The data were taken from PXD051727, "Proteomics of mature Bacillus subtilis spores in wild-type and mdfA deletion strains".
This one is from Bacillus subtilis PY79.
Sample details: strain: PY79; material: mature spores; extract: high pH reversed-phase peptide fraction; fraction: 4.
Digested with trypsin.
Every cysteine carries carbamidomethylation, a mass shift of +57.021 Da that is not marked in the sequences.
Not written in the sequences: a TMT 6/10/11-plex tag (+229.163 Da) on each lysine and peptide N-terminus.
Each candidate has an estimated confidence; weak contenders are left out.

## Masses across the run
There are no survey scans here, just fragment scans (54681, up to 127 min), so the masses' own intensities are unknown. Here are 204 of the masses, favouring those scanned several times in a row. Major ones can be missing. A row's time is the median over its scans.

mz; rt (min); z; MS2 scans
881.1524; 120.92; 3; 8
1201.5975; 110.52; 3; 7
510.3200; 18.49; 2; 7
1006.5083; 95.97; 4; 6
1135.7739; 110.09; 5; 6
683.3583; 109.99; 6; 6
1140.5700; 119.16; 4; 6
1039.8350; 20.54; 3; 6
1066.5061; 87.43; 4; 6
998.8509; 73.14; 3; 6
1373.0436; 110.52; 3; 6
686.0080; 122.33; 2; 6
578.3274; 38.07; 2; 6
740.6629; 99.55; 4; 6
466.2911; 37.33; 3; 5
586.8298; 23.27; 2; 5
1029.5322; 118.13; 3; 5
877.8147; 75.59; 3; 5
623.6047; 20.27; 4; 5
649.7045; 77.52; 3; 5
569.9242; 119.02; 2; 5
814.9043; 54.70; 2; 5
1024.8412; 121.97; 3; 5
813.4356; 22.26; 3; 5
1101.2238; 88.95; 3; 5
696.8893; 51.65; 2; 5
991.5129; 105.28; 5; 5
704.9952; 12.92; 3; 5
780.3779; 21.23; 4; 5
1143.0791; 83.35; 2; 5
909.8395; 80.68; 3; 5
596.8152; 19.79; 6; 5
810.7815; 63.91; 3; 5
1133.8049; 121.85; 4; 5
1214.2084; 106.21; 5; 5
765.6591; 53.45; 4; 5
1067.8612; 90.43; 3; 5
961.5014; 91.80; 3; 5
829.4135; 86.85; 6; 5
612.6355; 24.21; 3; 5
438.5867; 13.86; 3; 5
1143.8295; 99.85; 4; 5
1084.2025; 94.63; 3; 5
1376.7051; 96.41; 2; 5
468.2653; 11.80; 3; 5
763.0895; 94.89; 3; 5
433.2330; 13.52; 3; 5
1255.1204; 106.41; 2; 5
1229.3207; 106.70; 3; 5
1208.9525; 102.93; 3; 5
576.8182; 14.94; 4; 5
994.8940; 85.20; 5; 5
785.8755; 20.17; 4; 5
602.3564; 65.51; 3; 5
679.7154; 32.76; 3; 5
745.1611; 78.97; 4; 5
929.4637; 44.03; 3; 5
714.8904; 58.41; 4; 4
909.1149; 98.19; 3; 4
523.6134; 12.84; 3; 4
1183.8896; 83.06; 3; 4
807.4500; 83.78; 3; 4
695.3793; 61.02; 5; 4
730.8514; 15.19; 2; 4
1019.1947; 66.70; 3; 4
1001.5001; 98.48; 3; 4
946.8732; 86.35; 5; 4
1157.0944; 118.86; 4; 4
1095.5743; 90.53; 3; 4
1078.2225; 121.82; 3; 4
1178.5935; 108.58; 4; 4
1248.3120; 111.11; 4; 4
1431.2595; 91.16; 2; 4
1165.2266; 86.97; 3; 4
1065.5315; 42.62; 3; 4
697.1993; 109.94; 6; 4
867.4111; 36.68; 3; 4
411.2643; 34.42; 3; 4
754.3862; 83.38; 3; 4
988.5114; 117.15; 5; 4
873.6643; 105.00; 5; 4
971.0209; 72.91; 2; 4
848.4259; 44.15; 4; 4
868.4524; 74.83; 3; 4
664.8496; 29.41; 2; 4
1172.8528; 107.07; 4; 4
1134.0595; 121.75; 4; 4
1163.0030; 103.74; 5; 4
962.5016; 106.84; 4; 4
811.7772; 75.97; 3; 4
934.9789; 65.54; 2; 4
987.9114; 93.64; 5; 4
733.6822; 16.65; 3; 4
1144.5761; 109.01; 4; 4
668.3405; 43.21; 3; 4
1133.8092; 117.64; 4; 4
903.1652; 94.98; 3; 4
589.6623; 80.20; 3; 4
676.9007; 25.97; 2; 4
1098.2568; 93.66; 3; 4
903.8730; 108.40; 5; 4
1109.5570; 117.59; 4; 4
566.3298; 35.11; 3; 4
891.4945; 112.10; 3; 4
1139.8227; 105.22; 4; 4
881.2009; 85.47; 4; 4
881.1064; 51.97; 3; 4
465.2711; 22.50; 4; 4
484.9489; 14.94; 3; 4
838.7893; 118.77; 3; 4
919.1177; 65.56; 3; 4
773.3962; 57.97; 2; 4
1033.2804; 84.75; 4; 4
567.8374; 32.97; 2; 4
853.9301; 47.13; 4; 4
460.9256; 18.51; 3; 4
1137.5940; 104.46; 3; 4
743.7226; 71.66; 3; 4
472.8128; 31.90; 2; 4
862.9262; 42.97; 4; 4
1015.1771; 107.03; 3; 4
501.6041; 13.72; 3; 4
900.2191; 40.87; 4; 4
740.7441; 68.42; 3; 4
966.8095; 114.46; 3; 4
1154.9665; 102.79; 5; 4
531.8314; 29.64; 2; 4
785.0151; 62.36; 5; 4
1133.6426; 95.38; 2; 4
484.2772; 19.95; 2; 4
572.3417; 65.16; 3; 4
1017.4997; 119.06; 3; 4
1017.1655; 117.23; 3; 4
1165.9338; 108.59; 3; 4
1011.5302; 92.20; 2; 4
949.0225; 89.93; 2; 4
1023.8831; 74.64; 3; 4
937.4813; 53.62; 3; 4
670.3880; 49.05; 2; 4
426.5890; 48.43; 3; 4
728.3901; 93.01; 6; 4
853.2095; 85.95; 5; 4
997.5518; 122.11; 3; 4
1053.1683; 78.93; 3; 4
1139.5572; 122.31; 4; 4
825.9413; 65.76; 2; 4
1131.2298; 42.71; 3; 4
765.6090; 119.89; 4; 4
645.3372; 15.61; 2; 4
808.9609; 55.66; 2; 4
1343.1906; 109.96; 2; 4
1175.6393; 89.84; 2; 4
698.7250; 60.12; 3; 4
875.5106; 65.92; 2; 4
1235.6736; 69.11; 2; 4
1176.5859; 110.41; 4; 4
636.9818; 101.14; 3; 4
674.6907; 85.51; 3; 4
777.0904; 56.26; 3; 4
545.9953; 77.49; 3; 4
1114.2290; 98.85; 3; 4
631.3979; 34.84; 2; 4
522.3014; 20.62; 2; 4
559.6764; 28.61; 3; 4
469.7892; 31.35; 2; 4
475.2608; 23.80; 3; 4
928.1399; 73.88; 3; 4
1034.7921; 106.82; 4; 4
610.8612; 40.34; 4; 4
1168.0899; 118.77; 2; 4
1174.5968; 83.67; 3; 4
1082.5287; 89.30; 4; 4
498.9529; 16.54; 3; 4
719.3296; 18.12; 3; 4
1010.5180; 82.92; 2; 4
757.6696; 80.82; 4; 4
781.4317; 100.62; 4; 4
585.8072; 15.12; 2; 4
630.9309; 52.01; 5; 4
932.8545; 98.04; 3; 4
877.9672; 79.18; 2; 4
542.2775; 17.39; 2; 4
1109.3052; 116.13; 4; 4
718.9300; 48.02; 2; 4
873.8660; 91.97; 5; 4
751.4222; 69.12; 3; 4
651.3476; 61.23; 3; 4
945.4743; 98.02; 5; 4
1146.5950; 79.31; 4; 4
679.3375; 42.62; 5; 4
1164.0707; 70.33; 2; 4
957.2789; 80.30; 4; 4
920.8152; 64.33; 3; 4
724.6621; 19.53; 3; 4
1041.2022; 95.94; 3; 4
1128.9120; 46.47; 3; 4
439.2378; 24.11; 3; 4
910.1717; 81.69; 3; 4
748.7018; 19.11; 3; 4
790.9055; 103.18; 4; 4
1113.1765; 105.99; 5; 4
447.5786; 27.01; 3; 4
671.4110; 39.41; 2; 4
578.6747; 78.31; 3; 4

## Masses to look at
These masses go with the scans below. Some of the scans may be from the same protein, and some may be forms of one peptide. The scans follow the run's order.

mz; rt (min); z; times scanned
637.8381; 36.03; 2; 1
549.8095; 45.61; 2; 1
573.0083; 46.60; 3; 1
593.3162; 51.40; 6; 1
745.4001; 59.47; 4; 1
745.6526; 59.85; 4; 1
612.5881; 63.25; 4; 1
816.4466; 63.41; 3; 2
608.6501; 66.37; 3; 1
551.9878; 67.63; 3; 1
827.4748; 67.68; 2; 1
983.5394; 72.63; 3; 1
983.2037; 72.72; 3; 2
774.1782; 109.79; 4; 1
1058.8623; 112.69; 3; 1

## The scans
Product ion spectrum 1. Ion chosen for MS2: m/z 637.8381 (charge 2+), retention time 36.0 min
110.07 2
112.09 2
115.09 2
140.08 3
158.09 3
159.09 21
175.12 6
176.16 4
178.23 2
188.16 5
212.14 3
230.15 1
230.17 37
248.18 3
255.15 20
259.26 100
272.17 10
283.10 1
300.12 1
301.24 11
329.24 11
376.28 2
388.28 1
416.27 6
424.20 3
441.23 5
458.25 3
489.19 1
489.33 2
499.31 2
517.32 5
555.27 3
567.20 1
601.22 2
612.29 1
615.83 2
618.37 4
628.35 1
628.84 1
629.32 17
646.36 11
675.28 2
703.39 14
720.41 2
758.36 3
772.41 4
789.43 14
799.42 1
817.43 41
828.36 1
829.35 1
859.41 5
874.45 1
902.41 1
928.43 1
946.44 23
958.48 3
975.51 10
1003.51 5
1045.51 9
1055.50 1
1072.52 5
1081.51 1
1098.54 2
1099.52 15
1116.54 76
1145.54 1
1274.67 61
Fragment ions: 175.12 y1; 272.17 y2; 458.25 y3; 629.32 y5; 758.36 y6; 859.41 y7; 946.44 y8; 329.24 b1; 416.27 b2; 517.32 b3; 646.36 b4; 703.39 b5; 817.43 b6; 1003.51 b7; 158.09 y1-NH3; 255.15 y2-NH3; 441.23 y3-NH3; 555.27 y4-NH3; 612.29 y5-NH3; 928.43 y8-H2O; 499.31 b3-H2O; 628.35 b4-H2O; 799.42 b6-H2O; 301.24 a1; 388.28 a2; 489.33 a3; 618.37 a4; 789.43 a6; 975.51 a7; 628.84 prec-H2O 2+; 1274.67 prec; 112.09 R-NH3 immonium; 159.09 W immonium; 230.17 cleaved tag
Leading candidate: VSTEGNWPR, 0.99
From: 6-phosphogluconolactonase (pgl, O34499)

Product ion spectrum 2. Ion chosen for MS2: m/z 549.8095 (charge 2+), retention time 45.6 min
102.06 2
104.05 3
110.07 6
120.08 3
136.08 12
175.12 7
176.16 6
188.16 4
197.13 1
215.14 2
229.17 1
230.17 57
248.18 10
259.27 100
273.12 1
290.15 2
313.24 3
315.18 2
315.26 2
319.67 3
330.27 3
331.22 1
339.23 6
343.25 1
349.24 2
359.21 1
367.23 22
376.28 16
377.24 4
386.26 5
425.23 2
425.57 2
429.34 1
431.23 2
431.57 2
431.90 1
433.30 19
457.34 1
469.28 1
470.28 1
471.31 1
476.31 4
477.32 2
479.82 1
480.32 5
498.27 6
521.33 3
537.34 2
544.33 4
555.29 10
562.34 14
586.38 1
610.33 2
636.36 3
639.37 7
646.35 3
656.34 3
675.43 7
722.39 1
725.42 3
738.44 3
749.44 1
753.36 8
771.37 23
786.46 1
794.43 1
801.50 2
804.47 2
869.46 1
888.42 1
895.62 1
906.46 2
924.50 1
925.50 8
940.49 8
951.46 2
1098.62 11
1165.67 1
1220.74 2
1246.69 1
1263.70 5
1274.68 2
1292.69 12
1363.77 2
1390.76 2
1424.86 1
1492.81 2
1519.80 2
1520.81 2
Fragment ions: 175.12 y1; 290.15 y2; 722.39 y6; 377.24 b1; 476.31 b2; 639.37 b3; 738.44 b4; 924.50 b6; 273.12 y2-NH3; 349.24 a1; 1098.62 prec; 120.08 F immonium; 136.08 Y immonium; 230.17 cleaved tag
Leading candidate: FVYVAN(deam)R, 0.80; other, 0.20
From: 6-phosphogluconolactonase (pgl, O34499), if the peptide is right

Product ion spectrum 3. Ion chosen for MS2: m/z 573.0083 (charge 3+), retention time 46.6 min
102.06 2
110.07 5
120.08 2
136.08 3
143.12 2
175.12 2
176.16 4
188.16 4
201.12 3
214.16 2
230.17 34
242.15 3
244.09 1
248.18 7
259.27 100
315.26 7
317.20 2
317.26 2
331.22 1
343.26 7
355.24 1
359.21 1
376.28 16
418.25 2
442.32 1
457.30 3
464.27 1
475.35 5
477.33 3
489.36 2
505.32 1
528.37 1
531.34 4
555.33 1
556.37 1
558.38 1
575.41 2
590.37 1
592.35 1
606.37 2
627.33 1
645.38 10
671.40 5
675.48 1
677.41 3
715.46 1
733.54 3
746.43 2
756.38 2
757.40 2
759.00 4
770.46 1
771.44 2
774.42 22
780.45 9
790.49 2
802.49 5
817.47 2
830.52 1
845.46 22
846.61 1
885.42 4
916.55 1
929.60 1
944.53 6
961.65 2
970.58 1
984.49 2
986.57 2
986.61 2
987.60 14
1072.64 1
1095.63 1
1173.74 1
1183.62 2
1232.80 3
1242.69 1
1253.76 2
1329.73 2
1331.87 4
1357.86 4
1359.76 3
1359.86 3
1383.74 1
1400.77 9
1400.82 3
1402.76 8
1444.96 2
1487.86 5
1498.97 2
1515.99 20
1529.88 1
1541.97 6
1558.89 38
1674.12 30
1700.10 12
Fragment ions: 376.28 y1; 733.54 y2; 961.65 y4; 1253.76 y6; 1400.82 y7; 317.20 b1; 464.27 b2; 627.33 b3; 756.38 b4; 885.42 b5; 984.49 b6; 102.06 E immonium; 120.08 F immonium; 136.08 Y immonium; 230.17 cleaved tag
Leading candidate: SFYEEVKK, 0.90
From: Protein DegV (degV, P32436)

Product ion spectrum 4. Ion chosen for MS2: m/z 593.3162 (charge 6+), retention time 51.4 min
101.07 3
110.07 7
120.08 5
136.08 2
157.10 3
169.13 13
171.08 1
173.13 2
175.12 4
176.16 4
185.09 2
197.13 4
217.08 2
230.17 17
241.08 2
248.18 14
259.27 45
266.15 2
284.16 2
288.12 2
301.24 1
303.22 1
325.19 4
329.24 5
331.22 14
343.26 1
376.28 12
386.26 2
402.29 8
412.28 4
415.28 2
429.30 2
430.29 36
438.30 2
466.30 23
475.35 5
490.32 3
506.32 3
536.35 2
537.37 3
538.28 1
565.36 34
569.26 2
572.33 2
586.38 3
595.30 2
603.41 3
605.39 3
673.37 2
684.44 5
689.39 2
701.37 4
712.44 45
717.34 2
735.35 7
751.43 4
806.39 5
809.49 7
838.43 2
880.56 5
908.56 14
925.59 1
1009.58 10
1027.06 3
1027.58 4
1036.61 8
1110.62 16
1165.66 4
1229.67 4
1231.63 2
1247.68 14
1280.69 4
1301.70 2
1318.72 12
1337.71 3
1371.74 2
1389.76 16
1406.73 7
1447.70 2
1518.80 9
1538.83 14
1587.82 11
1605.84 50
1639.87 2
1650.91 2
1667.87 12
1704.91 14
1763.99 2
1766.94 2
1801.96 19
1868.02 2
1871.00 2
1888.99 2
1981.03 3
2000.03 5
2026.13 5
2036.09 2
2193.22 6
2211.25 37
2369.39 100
Fragment ions: 175.12 y1; 538.28 y4; 595.30 y5; 1009.58 y7; 1110.62 y8; 1247.68 y9; 1318.72 y10; 1389.76 y11; 1518.80 y12; 1605.84 y13; 1704.91 y14; 1801.96 y15; 1888.99 y16; 329.24 b1; 466.30 b2; 565.36 b3; 712.44 b4; 809.49 b5; 908.56 b6; 1036.61 b7; 1165.66 b8; 1280.69 b9; 1337.71 b10; 1229.67 y9-H2O; 1301.70 y10-NH3; 1587.82 y13-H2O; 2000.03 y17-NH3; 1406.73 b11-H2O; 301.24 a1; 438.30 a2; 537.37 a3; 684.44 a4; 880.56 a6; 157.10 SP-CO internal; 169.13 PV-CO internal; 185.09 SP internal; 197.13 PV internal; 217.08 SE internal; 266.15 SPV-H2O internal; 284.16 SPV internal; 288.12 SEA internal; 325.19 PVQ internal; 569.26 PVQED internal; 101.07 Q immonium; 110.07 H immonium; 120.08 F immonium; 230.17 cleaved tag
Leading candidate: VHVFPVQEDGSLQSPVSEAAHTGKGPHER as its M+1 isotope, 0.98
From: 6-phosphogluconolactonase (pgl, O34499)

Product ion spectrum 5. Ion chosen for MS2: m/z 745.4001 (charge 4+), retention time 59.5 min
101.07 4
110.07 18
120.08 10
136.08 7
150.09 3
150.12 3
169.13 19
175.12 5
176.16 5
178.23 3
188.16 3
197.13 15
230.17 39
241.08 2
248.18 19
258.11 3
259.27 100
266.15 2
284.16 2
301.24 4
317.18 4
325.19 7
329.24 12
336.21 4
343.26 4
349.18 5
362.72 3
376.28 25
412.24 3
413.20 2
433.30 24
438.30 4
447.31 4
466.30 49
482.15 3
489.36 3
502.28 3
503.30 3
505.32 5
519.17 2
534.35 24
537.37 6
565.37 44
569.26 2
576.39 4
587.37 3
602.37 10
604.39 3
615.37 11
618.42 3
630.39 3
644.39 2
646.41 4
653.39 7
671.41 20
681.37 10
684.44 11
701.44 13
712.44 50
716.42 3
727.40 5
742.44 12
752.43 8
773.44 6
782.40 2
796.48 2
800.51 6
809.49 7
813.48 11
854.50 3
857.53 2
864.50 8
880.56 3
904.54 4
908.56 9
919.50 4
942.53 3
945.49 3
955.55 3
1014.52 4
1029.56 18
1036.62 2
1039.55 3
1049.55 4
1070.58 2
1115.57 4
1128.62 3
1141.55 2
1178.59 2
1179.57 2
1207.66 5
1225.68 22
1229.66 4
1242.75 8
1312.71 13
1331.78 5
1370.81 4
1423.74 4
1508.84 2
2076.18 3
Fragment ions: 376.28 y1; 433.30 y2; 534.35 y3; 671.41 y4; 336.21 y4 2+; 742.44 y5; 813.48 y6; 942.53 y7; 1029.56 y8; 1128.62 y9; 1225.68 y10; 1312.71 y11; 329.24 b1; 466.30 b2; 565.37 b3; 712.44 b4; 809.49 b5; 908.56 b6; 1036.62 b7; 653.39 y4-H2O; 362.72 y5-H2O 2+; 1207.66 y10-H2O; 1423.74 y12-NH3; 301.24 a1; 438.30 a2; 537.37 a3; 684.44 a4; 880.56 a6; 169.13 PV-CO internal; 197.13 PV internal; 258.11 QE internal; 266.15 SPV-H2O internal; 284.16 SPV internal; 325.19 PVQ internal; 413.20 PVSE internal; 569.26 PVQED internal; 101.07 Q immonium; 110.07 H immonium; 120.08 F immonium; 230.17 cleaved tag
Leading candidate: VHVFPVQEDGSLQSPVSEAAHTGK as its M+1 isotope, 0.98
From: 6-phosphogluconolactonase (pgl, O34499)

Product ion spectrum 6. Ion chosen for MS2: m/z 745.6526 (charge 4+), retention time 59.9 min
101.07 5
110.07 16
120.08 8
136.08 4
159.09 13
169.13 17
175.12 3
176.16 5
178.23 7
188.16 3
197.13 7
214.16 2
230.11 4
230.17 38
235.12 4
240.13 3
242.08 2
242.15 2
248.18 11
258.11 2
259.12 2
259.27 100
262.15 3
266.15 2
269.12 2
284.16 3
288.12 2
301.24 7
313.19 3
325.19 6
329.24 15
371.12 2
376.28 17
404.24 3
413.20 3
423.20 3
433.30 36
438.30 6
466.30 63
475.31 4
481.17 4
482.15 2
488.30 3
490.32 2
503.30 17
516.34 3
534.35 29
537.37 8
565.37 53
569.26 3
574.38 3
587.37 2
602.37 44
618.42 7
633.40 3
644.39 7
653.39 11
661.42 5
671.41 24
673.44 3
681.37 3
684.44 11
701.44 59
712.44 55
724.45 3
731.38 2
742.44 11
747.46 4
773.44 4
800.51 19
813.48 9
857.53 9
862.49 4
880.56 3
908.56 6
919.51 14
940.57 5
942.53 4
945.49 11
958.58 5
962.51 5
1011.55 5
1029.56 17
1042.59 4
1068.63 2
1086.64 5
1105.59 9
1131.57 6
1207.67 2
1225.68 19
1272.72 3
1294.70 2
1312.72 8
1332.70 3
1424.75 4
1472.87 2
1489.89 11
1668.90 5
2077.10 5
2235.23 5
Fragment ions: 376.28 y1; 433.30 y2; 534.35 y3; 671.41 y4; 742.44 y5; 813.48 y6; 942.53 y7; 1029.56 y8; 1225.68 y10; 1312.72 y11; 329.24 b1; 466.30 b2; 565.37 b3; 712.44 b4; 908.56 b6; 1424.75 b11; 516.34 y3-H2O; 653.39 y4-H2O; 1011.55 y8-H2O; 1207.67 y10-H2O; 1294.70 y11-H2O; 301.24 a1; 438.30 a2; 537.37 a3; 684.44 a4; 880.56 a6; 169.13 PV-CO internal; 197.13 PV internal; 214.16 LQ-CO internal; 230.11 QE-CO internal; 242.15 LQ internal; 258.11 QE internal; 266.15 SPV-H2O internal; 284.16 SPV internal; 288.12 SEA internal; 325.19 PVQ internal; 413.20 PVSE internal; 569.26 PVQED internal; 101.07 Q immonium; 110.07 H immonium; 120.08 F immonium; 230.17 cleaved tag
Leading candidate: VHVFPVQEDGSLQSPVSEAAHTGK as its M+2 isotope, 0.98
From: 6-phosphogluconolactonase (pgl, O34499)

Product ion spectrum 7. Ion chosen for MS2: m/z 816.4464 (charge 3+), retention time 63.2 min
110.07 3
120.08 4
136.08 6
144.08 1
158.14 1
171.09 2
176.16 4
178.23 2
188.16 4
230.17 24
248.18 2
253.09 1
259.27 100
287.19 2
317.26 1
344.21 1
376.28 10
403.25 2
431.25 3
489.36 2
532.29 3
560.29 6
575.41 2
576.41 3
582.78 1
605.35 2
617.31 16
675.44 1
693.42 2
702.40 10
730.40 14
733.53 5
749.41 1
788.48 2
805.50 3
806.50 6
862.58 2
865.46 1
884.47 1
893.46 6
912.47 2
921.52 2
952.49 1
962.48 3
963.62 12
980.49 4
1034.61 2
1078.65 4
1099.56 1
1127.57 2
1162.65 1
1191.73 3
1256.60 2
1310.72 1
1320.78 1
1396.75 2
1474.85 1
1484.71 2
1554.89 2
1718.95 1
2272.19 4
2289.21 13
Fragment ions: 376.28 y1; 733.53 y2; 862.58 y3; 963.62 y4; 1078.65 y5; 1191.73 y6; 1320.78 y7; 1554.89 y9; 287.19 b1; 344.21 b2; 431.25 b3; 560.29 b4; 617.31 b5; 730.40 b6; 893.46 b7; 980.49 b8; 1127.57 b9; 1256.60 b10; 1484.71 b12; 962.48 b8-H2O; 403.25 a3; 532.29 a4; 702.40 a6; 865.46 a7; 952.49 a8; 1099.56 a9; 120.08 F immonium; 136.08 Y immonium; 230.17 cleaved tag
Leading candidate: GGSEGIYSFELDTEKK, 0.99
From: 6-phosphogluconolactonase (pgl, O34499)

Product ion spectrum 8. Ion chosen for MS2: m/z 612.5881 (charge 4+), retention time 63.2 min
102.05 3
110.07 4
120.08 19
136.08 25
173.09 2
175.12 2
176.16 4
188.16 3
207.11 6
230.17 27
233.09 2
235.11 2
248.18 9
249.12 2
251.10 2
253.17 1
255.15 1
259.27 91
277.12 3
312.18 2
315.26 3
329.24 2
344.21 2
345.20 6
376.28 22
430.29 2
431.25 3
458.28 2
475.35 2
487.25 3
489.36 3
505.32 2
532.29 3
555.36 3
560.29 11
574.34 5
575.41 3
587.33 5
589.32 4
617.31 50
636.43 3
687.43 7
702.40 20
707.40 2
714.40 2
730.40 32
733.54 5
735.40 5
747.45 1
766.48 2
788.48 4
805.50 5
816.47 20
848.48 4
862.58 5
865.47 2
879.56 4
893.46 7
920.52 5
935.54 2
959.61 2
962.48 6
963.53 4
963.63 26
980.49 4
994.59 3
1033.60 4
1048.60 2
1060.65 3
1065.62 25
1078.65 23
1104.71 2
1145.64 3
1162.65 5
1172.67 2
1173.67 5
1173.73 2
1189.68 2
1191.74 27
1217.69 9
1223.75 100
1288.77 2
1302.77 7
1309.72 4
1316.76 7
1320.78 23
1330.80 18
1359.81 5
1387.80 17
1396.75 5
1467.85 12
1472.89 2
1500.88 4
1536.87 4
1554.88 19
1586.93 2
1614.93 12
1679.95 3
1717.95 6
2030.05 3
The same neutral mass as scan 7, at another charge and at about the same time. Recurring here: that scan's y1, y2, y3, y4, y5, y6, y7 and y9.
Fragment ions: 376.28 y1; 733.54 y2; 862.58 y3; 963.63 y4; 1078.65 y5; 1191.74 y6; 1320.78 y7; 1467.85 y8; 1554.88 y9; 1717.95 y10; 344.21 b2; 431.25 b3; 560.29 b4; 617.31 b5; 730.40 b6; 893.46 b7; 980.49 b8; 1060.65 y5-H2O; 1173.73 y6-H2O; 1302.77 y7-H2O; 1536.87 y9-H2O; 962.48 b8-H2O; 532.29 a4; 589.32 a5; 702.40 a6; 865.47 a7; 102.05 E immonium; 120.08 F immonium; 136.08 Y immonium; 230.17 cleaved tag
Leading candidate: GGSEGIYSFELDTEKK, 0.99
From: 6-phosphogluconolactonase (pgl, O34499)

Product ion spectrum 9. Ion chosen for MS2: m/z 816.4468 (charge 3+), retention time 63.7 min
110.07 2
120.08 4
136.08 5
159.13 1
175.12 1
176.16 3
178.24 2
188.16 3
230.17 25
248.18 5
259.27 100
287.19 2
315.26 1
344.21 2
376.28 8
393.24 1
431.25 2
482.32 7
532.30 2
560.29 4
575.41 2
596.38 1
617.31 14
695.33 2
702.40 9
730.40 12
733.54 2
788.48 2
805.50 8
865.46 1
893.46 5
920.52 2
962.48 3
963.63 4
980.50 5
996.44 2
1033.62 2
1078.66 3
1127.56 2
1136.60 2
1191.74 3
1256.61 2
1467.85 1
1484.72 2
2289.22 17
The same precursor as scan 7. Shared peaks include scan 7's b9, b10, b12, y1, y2, y4, y5 and y6.
Fragment ions: 376.28 y1; 733.54 y2; 963.63 y4; 482.32 y4 2+; 1078.66 y5; 1191.74 y6; 596.38 y6 2+; 1467.85 y8; 287.19 b1; 344.21 b2; 431.25 b3; 560.29 b4; 617.31 b5; 730.40 b6; 893.46 b7; 980.50 b8; 1127.56 b9; 1256.61 b10; 1484.72 b12; 962.48 b8-H2O; 532.30 a4; 702.40 a6; 865.46 a7; 120.08 F immonium; 136.08 Y immonium; 230.17 cleaved tag
Leading candidate: GGSEGIYSFELDTEKK, 0.99
From: 6-phosphogluconolactonase (pgl, O34499)

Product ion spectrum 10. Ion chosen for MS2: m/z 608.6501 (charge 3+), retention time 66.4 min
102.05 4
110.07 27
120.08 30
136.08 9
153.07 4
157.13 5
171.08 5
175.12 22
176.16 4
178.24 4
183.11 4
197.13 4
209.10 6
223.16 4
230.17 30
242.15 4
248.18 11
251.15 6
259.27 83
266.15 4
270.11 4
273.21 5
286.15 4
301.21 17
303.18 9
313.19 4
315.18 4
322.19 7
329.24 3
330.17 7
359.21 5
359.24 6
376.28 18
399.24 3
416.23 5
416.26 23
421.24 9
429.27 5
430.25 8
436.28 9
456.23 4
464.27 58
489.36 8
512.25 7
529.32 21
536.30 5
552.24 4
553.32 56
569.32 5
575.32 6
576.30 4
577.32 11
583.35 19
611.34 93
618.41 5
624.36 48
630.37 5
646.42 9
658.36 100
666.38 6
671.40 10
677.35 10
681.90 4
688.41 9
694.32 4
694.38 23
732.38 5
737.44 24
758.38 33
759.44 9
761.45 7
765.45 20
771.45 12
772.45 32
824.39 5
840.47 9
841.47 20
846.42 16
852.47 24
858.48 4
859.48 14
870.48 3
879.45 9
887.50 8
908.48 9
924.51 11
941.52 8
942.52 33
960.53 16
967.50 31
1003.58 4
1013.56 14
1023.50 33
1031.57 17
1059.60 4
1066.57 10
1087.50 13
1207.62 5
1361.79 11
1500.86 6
Fragment ions: 175.12 y1; 303.18 y2; 416.26 y3; 553.32 y4; 624.36 y5; 737.44 y6; 852.47 y7; 967.50 y8; 1066.57 y9; 301.21 b1; 464.27 b2; 611.34 b3; 758.38 b4; 1087.50 b7; 286.15 y2-NH3; 399.24 y3-NH3; 536.30 y4-NH3; 694.38 b4-CH4SO; 908.48 b6-CH4SO; 1023.50 b7-CH4SO; 1207.62 b9-CH4SO; 273.21 a1; 436.28 a2; 583.35 a3; 322.19 LAH internal; 110.07 H immonium; 120.08 F immonium; 136.08 Y immonium; 230.17 cleaved tag
Leading candidate: AYFM(ox)VDDLAHLQR, 0.99
From: Protein DegV (degV, P32436)
Likely co-fragmented peptide: AQM(ox)TM(ox)IQAITDALR (3+), giving 359.24 y3; 429.27 b2; 575.32 y5; 576.30 b3; 677.35 b4; 759.44 y7; 824.39 b5; 887.50 y8

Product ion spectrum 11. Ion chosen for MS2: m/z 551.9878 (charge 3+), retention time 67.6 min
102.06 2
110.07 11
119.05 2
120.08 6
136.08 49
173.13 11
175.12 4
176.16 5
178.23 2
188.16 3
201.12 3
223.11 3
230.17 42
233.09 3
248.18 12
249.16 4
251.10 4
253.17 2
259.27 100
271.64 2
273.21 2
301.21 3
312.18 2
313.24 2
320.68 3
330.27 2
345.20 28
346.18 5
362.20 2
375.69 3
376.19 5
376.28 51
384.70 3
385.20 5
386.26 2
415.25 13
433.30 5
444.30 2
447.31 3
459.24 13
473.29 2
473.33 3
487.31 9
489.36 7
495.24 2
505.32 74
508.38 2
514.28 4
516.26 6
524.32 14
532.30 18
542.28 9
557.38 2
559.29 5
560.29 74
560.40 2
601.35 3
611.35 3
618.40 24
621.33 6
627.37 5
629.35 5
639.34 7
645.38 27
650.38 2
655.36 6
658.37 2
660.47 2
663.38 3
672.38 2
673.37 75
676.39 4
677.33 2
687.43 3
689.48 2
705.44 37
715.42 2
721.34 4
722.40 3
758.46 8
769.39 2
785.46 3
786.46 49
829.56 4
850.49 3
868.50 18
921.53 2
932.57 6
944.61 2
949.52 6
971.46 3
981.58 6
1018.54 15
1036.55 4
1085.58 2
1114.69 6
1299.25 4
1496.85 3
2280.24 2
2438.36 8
Fragment ions: 376.28 y1; 505.32 y2; 253.17 y2 2+; 618.40 y3; 705.44 y4; 868.50 y5; 981.58 y6; 345.20 b1; 459.24 b2; 560.29 b3; 673.37 b4; 786.46 b5; 949.52 b6; 1036.55 b7; 487.31 y2-H2O; 687.43 y4-H2O; 850.49 y5-H2O; 542.28 b3-H2O; 655.36 b4-H2O; 1018.54 b7-H2O; 532.30 a3; 645.38 a4; 758.46 a5; 921.53 a6; 173.13 SI-CO internal; 201.12 SI internal; 223.11 YS-CO internal; 233.09 YS-H2O internal; 251.10 YS internal; 102.06 E immonium; 136.08 Y immonium; 230.17 cleaved tag
Leading candidate: N(deam)NTILYSIEK, 0.99
From: 6-phosphogluconolactonase (pgl, O34499)

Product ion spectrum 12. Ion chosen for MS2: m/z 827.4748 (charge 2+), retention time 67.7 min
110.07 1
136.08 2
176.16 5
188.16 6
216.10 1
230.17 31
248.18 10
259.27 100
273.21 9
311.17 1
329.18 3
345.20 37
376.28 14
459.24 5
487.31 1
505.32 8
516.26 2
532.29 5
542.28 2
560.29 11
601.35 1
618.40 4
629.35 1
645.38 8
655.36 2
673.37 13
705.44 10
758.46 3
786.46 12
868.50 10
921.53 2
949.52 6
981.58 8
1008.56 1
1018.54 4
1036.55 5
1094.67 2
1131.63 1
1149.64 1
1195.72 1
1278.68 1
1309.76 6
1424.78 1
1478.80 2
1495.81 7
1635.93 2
Same neutral mass as scan 11, at another charge and at about the same time. Recurring here: scan 11's b6, b7, y1, y2, y3, y4, y5 and y6.
Fragment ions: 376.28 y1; 505.32 y2; 618.40 y3; 705.44 y4; 868.50 y5; 981.58 y6; 1094.67 y7; 1195.72 y8; 1309.76 y9; 345.20 b1; 459.24 b2; 560.29 b3; 673.37 b4; 786.46 b5; 949.52 b6; 1036.55 b7; 1149.64 b8; 1278.68 b9; 487.31 y2-H2O; 542.28 b3-H2O; 655.36 b4-H2O; 1018.54 b7-H2O; 1131.63 b8-H2O; 532.29 a3; 645.38 a4; 758.46 a5; 921.53 a6; 1008.56 a7; 216.10 NT internal; 311.17 NTI-H2O internal; 329.18 NTI internal; 136.08 Y immonium; 230.17 cleaved tag
Leading candidate: N(deam)NTILYSIEK, 0.99
From: 6-phosphogluconolactonase (pgl, O34499)

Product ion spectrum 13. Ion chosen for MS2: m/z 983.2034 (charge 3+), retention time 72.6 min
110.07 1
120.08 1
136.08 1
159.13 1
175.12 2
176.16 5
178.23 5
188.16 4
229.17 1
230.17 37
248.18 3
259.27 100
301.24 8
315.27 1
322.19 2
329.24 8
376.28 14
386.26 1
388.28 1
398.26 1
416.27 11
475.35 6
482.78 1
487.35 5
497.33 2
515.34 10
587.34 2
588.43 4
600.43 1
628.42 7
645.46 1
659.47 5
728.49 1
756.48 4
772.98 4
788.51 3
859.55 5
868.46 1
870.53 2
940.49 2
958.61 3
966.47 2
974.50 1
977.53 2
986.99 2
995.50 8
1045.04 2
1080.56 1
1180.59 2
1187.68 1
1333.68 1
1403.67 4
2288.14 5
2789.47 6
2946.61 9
Fragment ions: 376.28 y1; 475.35 y2; 588.43 y3; 659.47 y4; 788.51 y5; 859.55 y6; 958.61 y7; 1187.68 y9; 772.98 y10 2+; 329.24 b1; 416.27 b2; 515.34 b3; 628.42 b4; 756.48 b5; 870.53 b6; 1403.67 b10; 995.50 b13 2+; 1045.04 b14 2+; 1080.56 b15 2+; 1180.59 b17 2+; 398.26 b2-H2O; 497.33 b3-H2O; 986.99 b13-NH3 2+; 301.24 a1; 388.28 a2; 487.35 a3; 600.43 a4; 728.49 a5; 977.53 prec-NH3 3+; 587.34 DKN internal; 230.17 cleaved tag
Leading candidate: VSVLQNCEEDKNDVAEALVK, 0.99
From: Probable RNA-binding protein YqeI (yqeI, P54454)

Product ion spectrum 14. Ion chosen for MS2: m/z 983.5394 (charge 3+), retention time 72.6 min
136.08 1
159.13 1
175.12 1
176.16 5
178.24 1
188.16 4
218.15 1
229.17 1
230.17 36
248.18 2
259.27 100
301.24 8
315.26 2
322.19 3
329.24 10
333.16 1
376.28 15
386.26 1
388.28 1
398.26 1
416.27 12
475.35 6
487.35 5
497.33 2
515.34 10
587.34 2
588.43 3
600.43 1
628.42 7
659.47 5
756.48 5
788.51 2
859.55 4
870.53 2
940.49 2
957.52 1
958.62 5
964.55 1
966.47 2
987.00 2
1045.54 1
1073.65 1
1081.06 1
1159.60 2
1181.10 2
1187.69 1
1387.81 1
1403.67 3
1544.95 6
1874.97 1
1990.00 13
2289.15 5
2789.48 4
Fragment ions: 376.28 y1; 475.35 y2; 588.43 y3; 659.47 y4; 788.51 y5; 859.55 y6; 958.62 y7; 1073.65 y8; 1187.69 y9; 1544.95 y10; 329.24 b1; 416.27 b2; 515.34 b3; 628.42 b4; 756.48 b5; 870.53 b6; 1159.60 b8; 1403.67 b10; 1874.97 b12; 1990.00 b13; 2289.15 b16; 398.26 b2-H2O; 497.33 b3-H2O; 987.00 b13-NH3 2+; 301.24 a1; 388.28 a2; 487.35 a3; 600.43 a4; 587.34 DKN internal; 230.17 cleaved tag
Leading candidate: VSVLQNCEEDKNDVAEALVK as its M+1 isotope, 0.90
From: Probable RNA-binding protein YqeI (yqeI, P54454)

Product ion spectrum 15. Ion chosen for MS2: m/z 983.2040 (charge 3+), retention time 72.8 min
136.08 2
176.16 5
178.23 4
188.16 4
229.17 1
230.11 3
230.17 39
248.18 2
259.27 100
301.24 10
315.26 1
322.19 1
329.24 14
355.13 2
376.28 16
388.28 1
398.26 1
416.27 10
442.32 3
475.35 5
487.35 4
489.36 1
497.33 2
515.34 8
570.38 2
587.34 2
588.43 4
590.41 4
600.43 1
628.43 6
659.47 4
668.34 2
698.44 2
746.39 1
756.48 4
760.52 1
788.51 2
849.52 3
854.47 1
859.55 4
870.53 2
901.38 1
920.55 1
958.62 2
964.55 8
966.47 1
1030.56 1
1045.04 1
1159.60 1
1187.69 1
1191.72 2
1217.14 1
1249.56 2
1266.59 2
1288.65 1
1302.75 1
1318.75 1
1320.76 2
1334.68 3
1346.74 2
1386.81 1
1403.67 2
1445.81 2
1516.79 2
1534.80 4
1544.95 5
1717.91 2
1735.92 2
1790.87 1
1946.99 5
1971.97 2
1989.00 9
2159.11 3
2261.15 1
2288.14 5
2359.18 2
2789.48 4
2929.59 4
The same precursor as scan 13 and at about the same time. Recurring here: scan 13's y1, y2, y3, y4, y5, y6, y7 and y9.
Fragment ions: 376.28 y1; 475.35 y2; 588.43 y3; 659.47 y4; 788.51 y5; 859.55 y6; 958.62 y7; 1187.69 y9; 1544.95 y10; 1217.14 y17 2+; 329.24 b1; 416.27 b2; 515.34 b3; 628.43 b4; 756.48 b5; 870.53 b6; 1030.56 b7; 1159.60 b8; 1288.65 b9; 1403.67 b10; 1045.04 b14 2+; 398.26 b2-H2O; 497.33 b3-H2O; 301.24 a1; 388.28 a2; 487.35 a3; 600.43 a4; 587.34 DKN internal; 230.17 cleaved tag
Leading candidate: VSVLQNCEEDKNDVAEALVK, 0.99
From: Probable RNA-binding protein YqeI (yqeI, P54454)

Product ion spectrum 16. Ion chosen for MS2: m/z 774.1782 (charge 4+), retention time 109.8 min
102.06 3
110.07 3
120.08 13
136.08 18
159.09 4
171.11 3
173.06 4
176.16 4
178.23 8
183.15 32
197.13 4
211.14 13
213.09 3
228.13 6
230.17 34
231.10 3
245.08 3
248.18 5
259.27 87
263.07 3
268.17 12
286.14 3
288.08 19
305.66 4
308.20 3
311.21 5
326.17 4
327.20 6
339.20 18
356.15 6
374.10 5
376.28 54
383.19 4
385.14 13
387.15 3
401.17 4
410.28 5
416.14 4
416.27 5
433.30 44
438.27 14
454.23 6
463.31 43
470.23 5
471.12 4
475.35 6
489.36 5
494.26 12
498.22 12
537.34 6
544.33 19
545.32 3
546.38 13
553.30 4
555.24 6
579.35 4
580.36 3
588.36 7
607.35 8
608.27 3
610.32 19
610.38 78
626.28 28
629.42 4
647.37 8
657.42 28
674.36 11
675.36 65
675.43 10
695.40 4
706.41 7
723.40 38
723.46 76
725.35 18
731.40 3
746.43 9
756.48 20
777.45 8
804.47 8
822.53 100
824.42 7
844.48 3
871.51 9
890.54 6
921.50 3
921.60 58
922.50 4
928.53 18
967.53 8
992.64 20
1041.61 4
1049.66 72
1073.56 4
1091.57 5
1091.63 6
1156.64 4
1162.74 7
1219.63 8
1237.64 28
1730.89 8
Fragment ions: 376.28 y1; 433.30 y2; 546.38 y3; 675.43 y4; 804.47 y5; 967.53 y6; 610.32 b3; 305.66 b3 2+; 723.40 b4; 921.50 b6; 1237.64 b9; 1730.89 b14; 922.50 b15 2+; 416.27 y2-NH3; 657.42 y4-H2O; 871.51 y14-H2O 2+; 1091.57 b8-H2O; 1219.63 b9-H2O; 695.40 a4; 268.17 PIG internal; 308.20 PPI internal; 454.23 NELP internal; 494.26 PPIGE internal; 607.35 PPIGEL internal; 102.06 E immonium; 110.07 H immonium; 136.08 Y immonium; 230.17 cleaved tag
Leading candidate: HNELPTTSQPPIGELVALYEELGK, 0.99
From: Protein DegV (degV, P32436)

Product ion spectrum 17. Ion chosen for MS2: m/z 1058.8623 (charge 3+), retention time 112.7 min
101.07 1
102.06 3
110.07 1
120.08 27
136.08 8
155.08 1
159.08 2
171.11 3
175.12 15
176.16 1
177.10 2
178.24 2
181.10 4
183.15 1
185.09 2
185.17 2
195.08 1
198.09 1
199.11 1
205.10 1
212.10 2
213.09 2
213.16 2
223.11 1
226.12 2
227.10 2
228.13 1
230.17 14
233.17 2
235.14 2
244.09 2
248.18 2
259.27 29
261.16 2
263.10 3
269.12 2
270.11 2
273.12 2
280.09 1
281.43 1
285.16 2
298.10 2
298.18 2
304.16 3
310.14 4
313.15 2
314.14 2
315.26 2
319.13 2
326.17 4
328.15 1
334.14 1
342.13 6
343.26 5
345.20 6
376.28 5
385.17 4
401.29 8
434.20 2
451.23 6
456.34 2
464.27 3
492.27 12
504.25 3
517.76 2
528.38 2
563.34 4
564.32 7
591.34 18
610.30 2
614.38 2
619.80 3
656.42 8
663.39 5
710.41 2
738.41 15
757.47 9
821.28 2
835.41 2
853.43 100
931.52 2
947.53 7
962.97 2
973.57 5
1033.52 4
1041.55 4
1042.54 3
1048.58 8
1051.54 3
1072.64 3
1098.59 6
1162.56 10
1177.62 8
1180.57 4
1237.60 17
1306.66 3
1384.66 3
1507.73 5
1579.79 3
Fragment ions: 175.12 y1; 304.16 y2; 451.23 y3; 226.12 y3 2+; 564.32 y4; 663.39 y5; 947.53 y8; 1048.58 y9; 1177.62 y10; 1306.66 y11; 1507.73 y13; 345.20 b1; 492.27 b2; 591.34 b3; 738.41 b4; 853.43 b5; 1051.54 b7; 1180.57 b8; 1237.60 b9; 1384.66 b10; 434.20 y3-NH3; 835.41 b5-H2O; 1033.52 b7-H2O; 1162.56 b8-H2O; 464.27 a2; 563.34 a3; 710.41 a4; 159.08 AS internal; 171.11 VA internal; 177.10 GF-CO internal; 181.10 PT-H2O internal; 185.09 DP-CO internal; 185.17 LV-CO internal; 199.11 PT internal; 205.10 GF internal; 213.09 DP internal; 213.16 LV internal; 228.13 NL internal; 233.17 FL-CO internal; 244.09 NE internal; 261.16 FL internal; 263.10 FD internal; 273.12 ASN internal; 285.16 GNL internal; 310.14 PTE-H2O internal; 314.14 DPT internal; 328.15 PTE internal; 334.14 EGF internal; 385.17 PTEG internal; 102.06 E immonium; 120.08 F immonium; 230.17 cleaved tag
Leading candidate: DFVFDPTEGFLVASNEETGNLVLFER, 0.99
From: 6-phosphogluconolactonase (pgl, O34499)

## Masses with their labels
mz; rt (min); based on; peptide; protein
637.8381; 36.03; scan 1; VSTEGNWPR; pgl
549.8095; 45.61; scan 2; FVYVAN(deam)R (uncertain); pgl, if the peptide is right
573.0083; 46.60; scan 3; SFYEEVKK; degV
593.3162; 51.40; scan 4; VHVFPVQEDGSLQSPVSEAAHTGKGPHER as its M+1 isotope; pgl
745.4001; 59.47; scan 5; VHVFPVQEDGSLQSPVSEAAHTGK as its M+1 isotope; pgl
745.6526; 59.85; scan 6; VHVFPVQEDGSLQSPVSEAAHTGK as its M+2 isotope; pgl
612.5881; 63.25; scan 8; GGSEGIYSFELDTEKK; pgl
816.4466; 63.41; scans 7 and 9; GGSEGIYSFELDTEKK; pgl
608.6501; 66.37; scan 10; AYFM(ox)VDDLAHLQR; degV
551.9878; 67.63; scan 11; N(deam)NTILYSIEK; pgl
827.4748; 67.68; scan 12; N(deam)NTILYSIEK; pgl
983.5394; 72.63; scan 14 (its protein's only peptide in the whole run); VSVLQNCEEDKNDVAEALVK as its M+1 isotope; yqeI (rests on one peptide)
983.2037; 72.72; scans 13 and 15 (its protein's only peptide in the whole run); VSVLQNCEEDKNDVAEALVK; yqeI (rests on one peptide)
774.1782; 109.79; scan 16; HNELPTTSQPPIGELVALYEELGK; degV
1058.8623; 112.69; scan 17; DFVFDPTEGFLVASNEETGNLVLFER; pgl

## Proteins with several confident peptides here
- Scans 1, 4, 5, 6, 7, 8, 9, 11, 12 and 17: 6 peptides of 6-phosphogluconolactonase (pgl, O34499). These scans cover residues 14-29, 51-60, 114-142 and 287-321 of its 349 residues. Scan 2 may belong here too.
- Scans 3, 10 and 16: 3 peptides of Protein DegV (degV, P32436). These scans cover residues 47-78 and 157-169 of its 281 residues.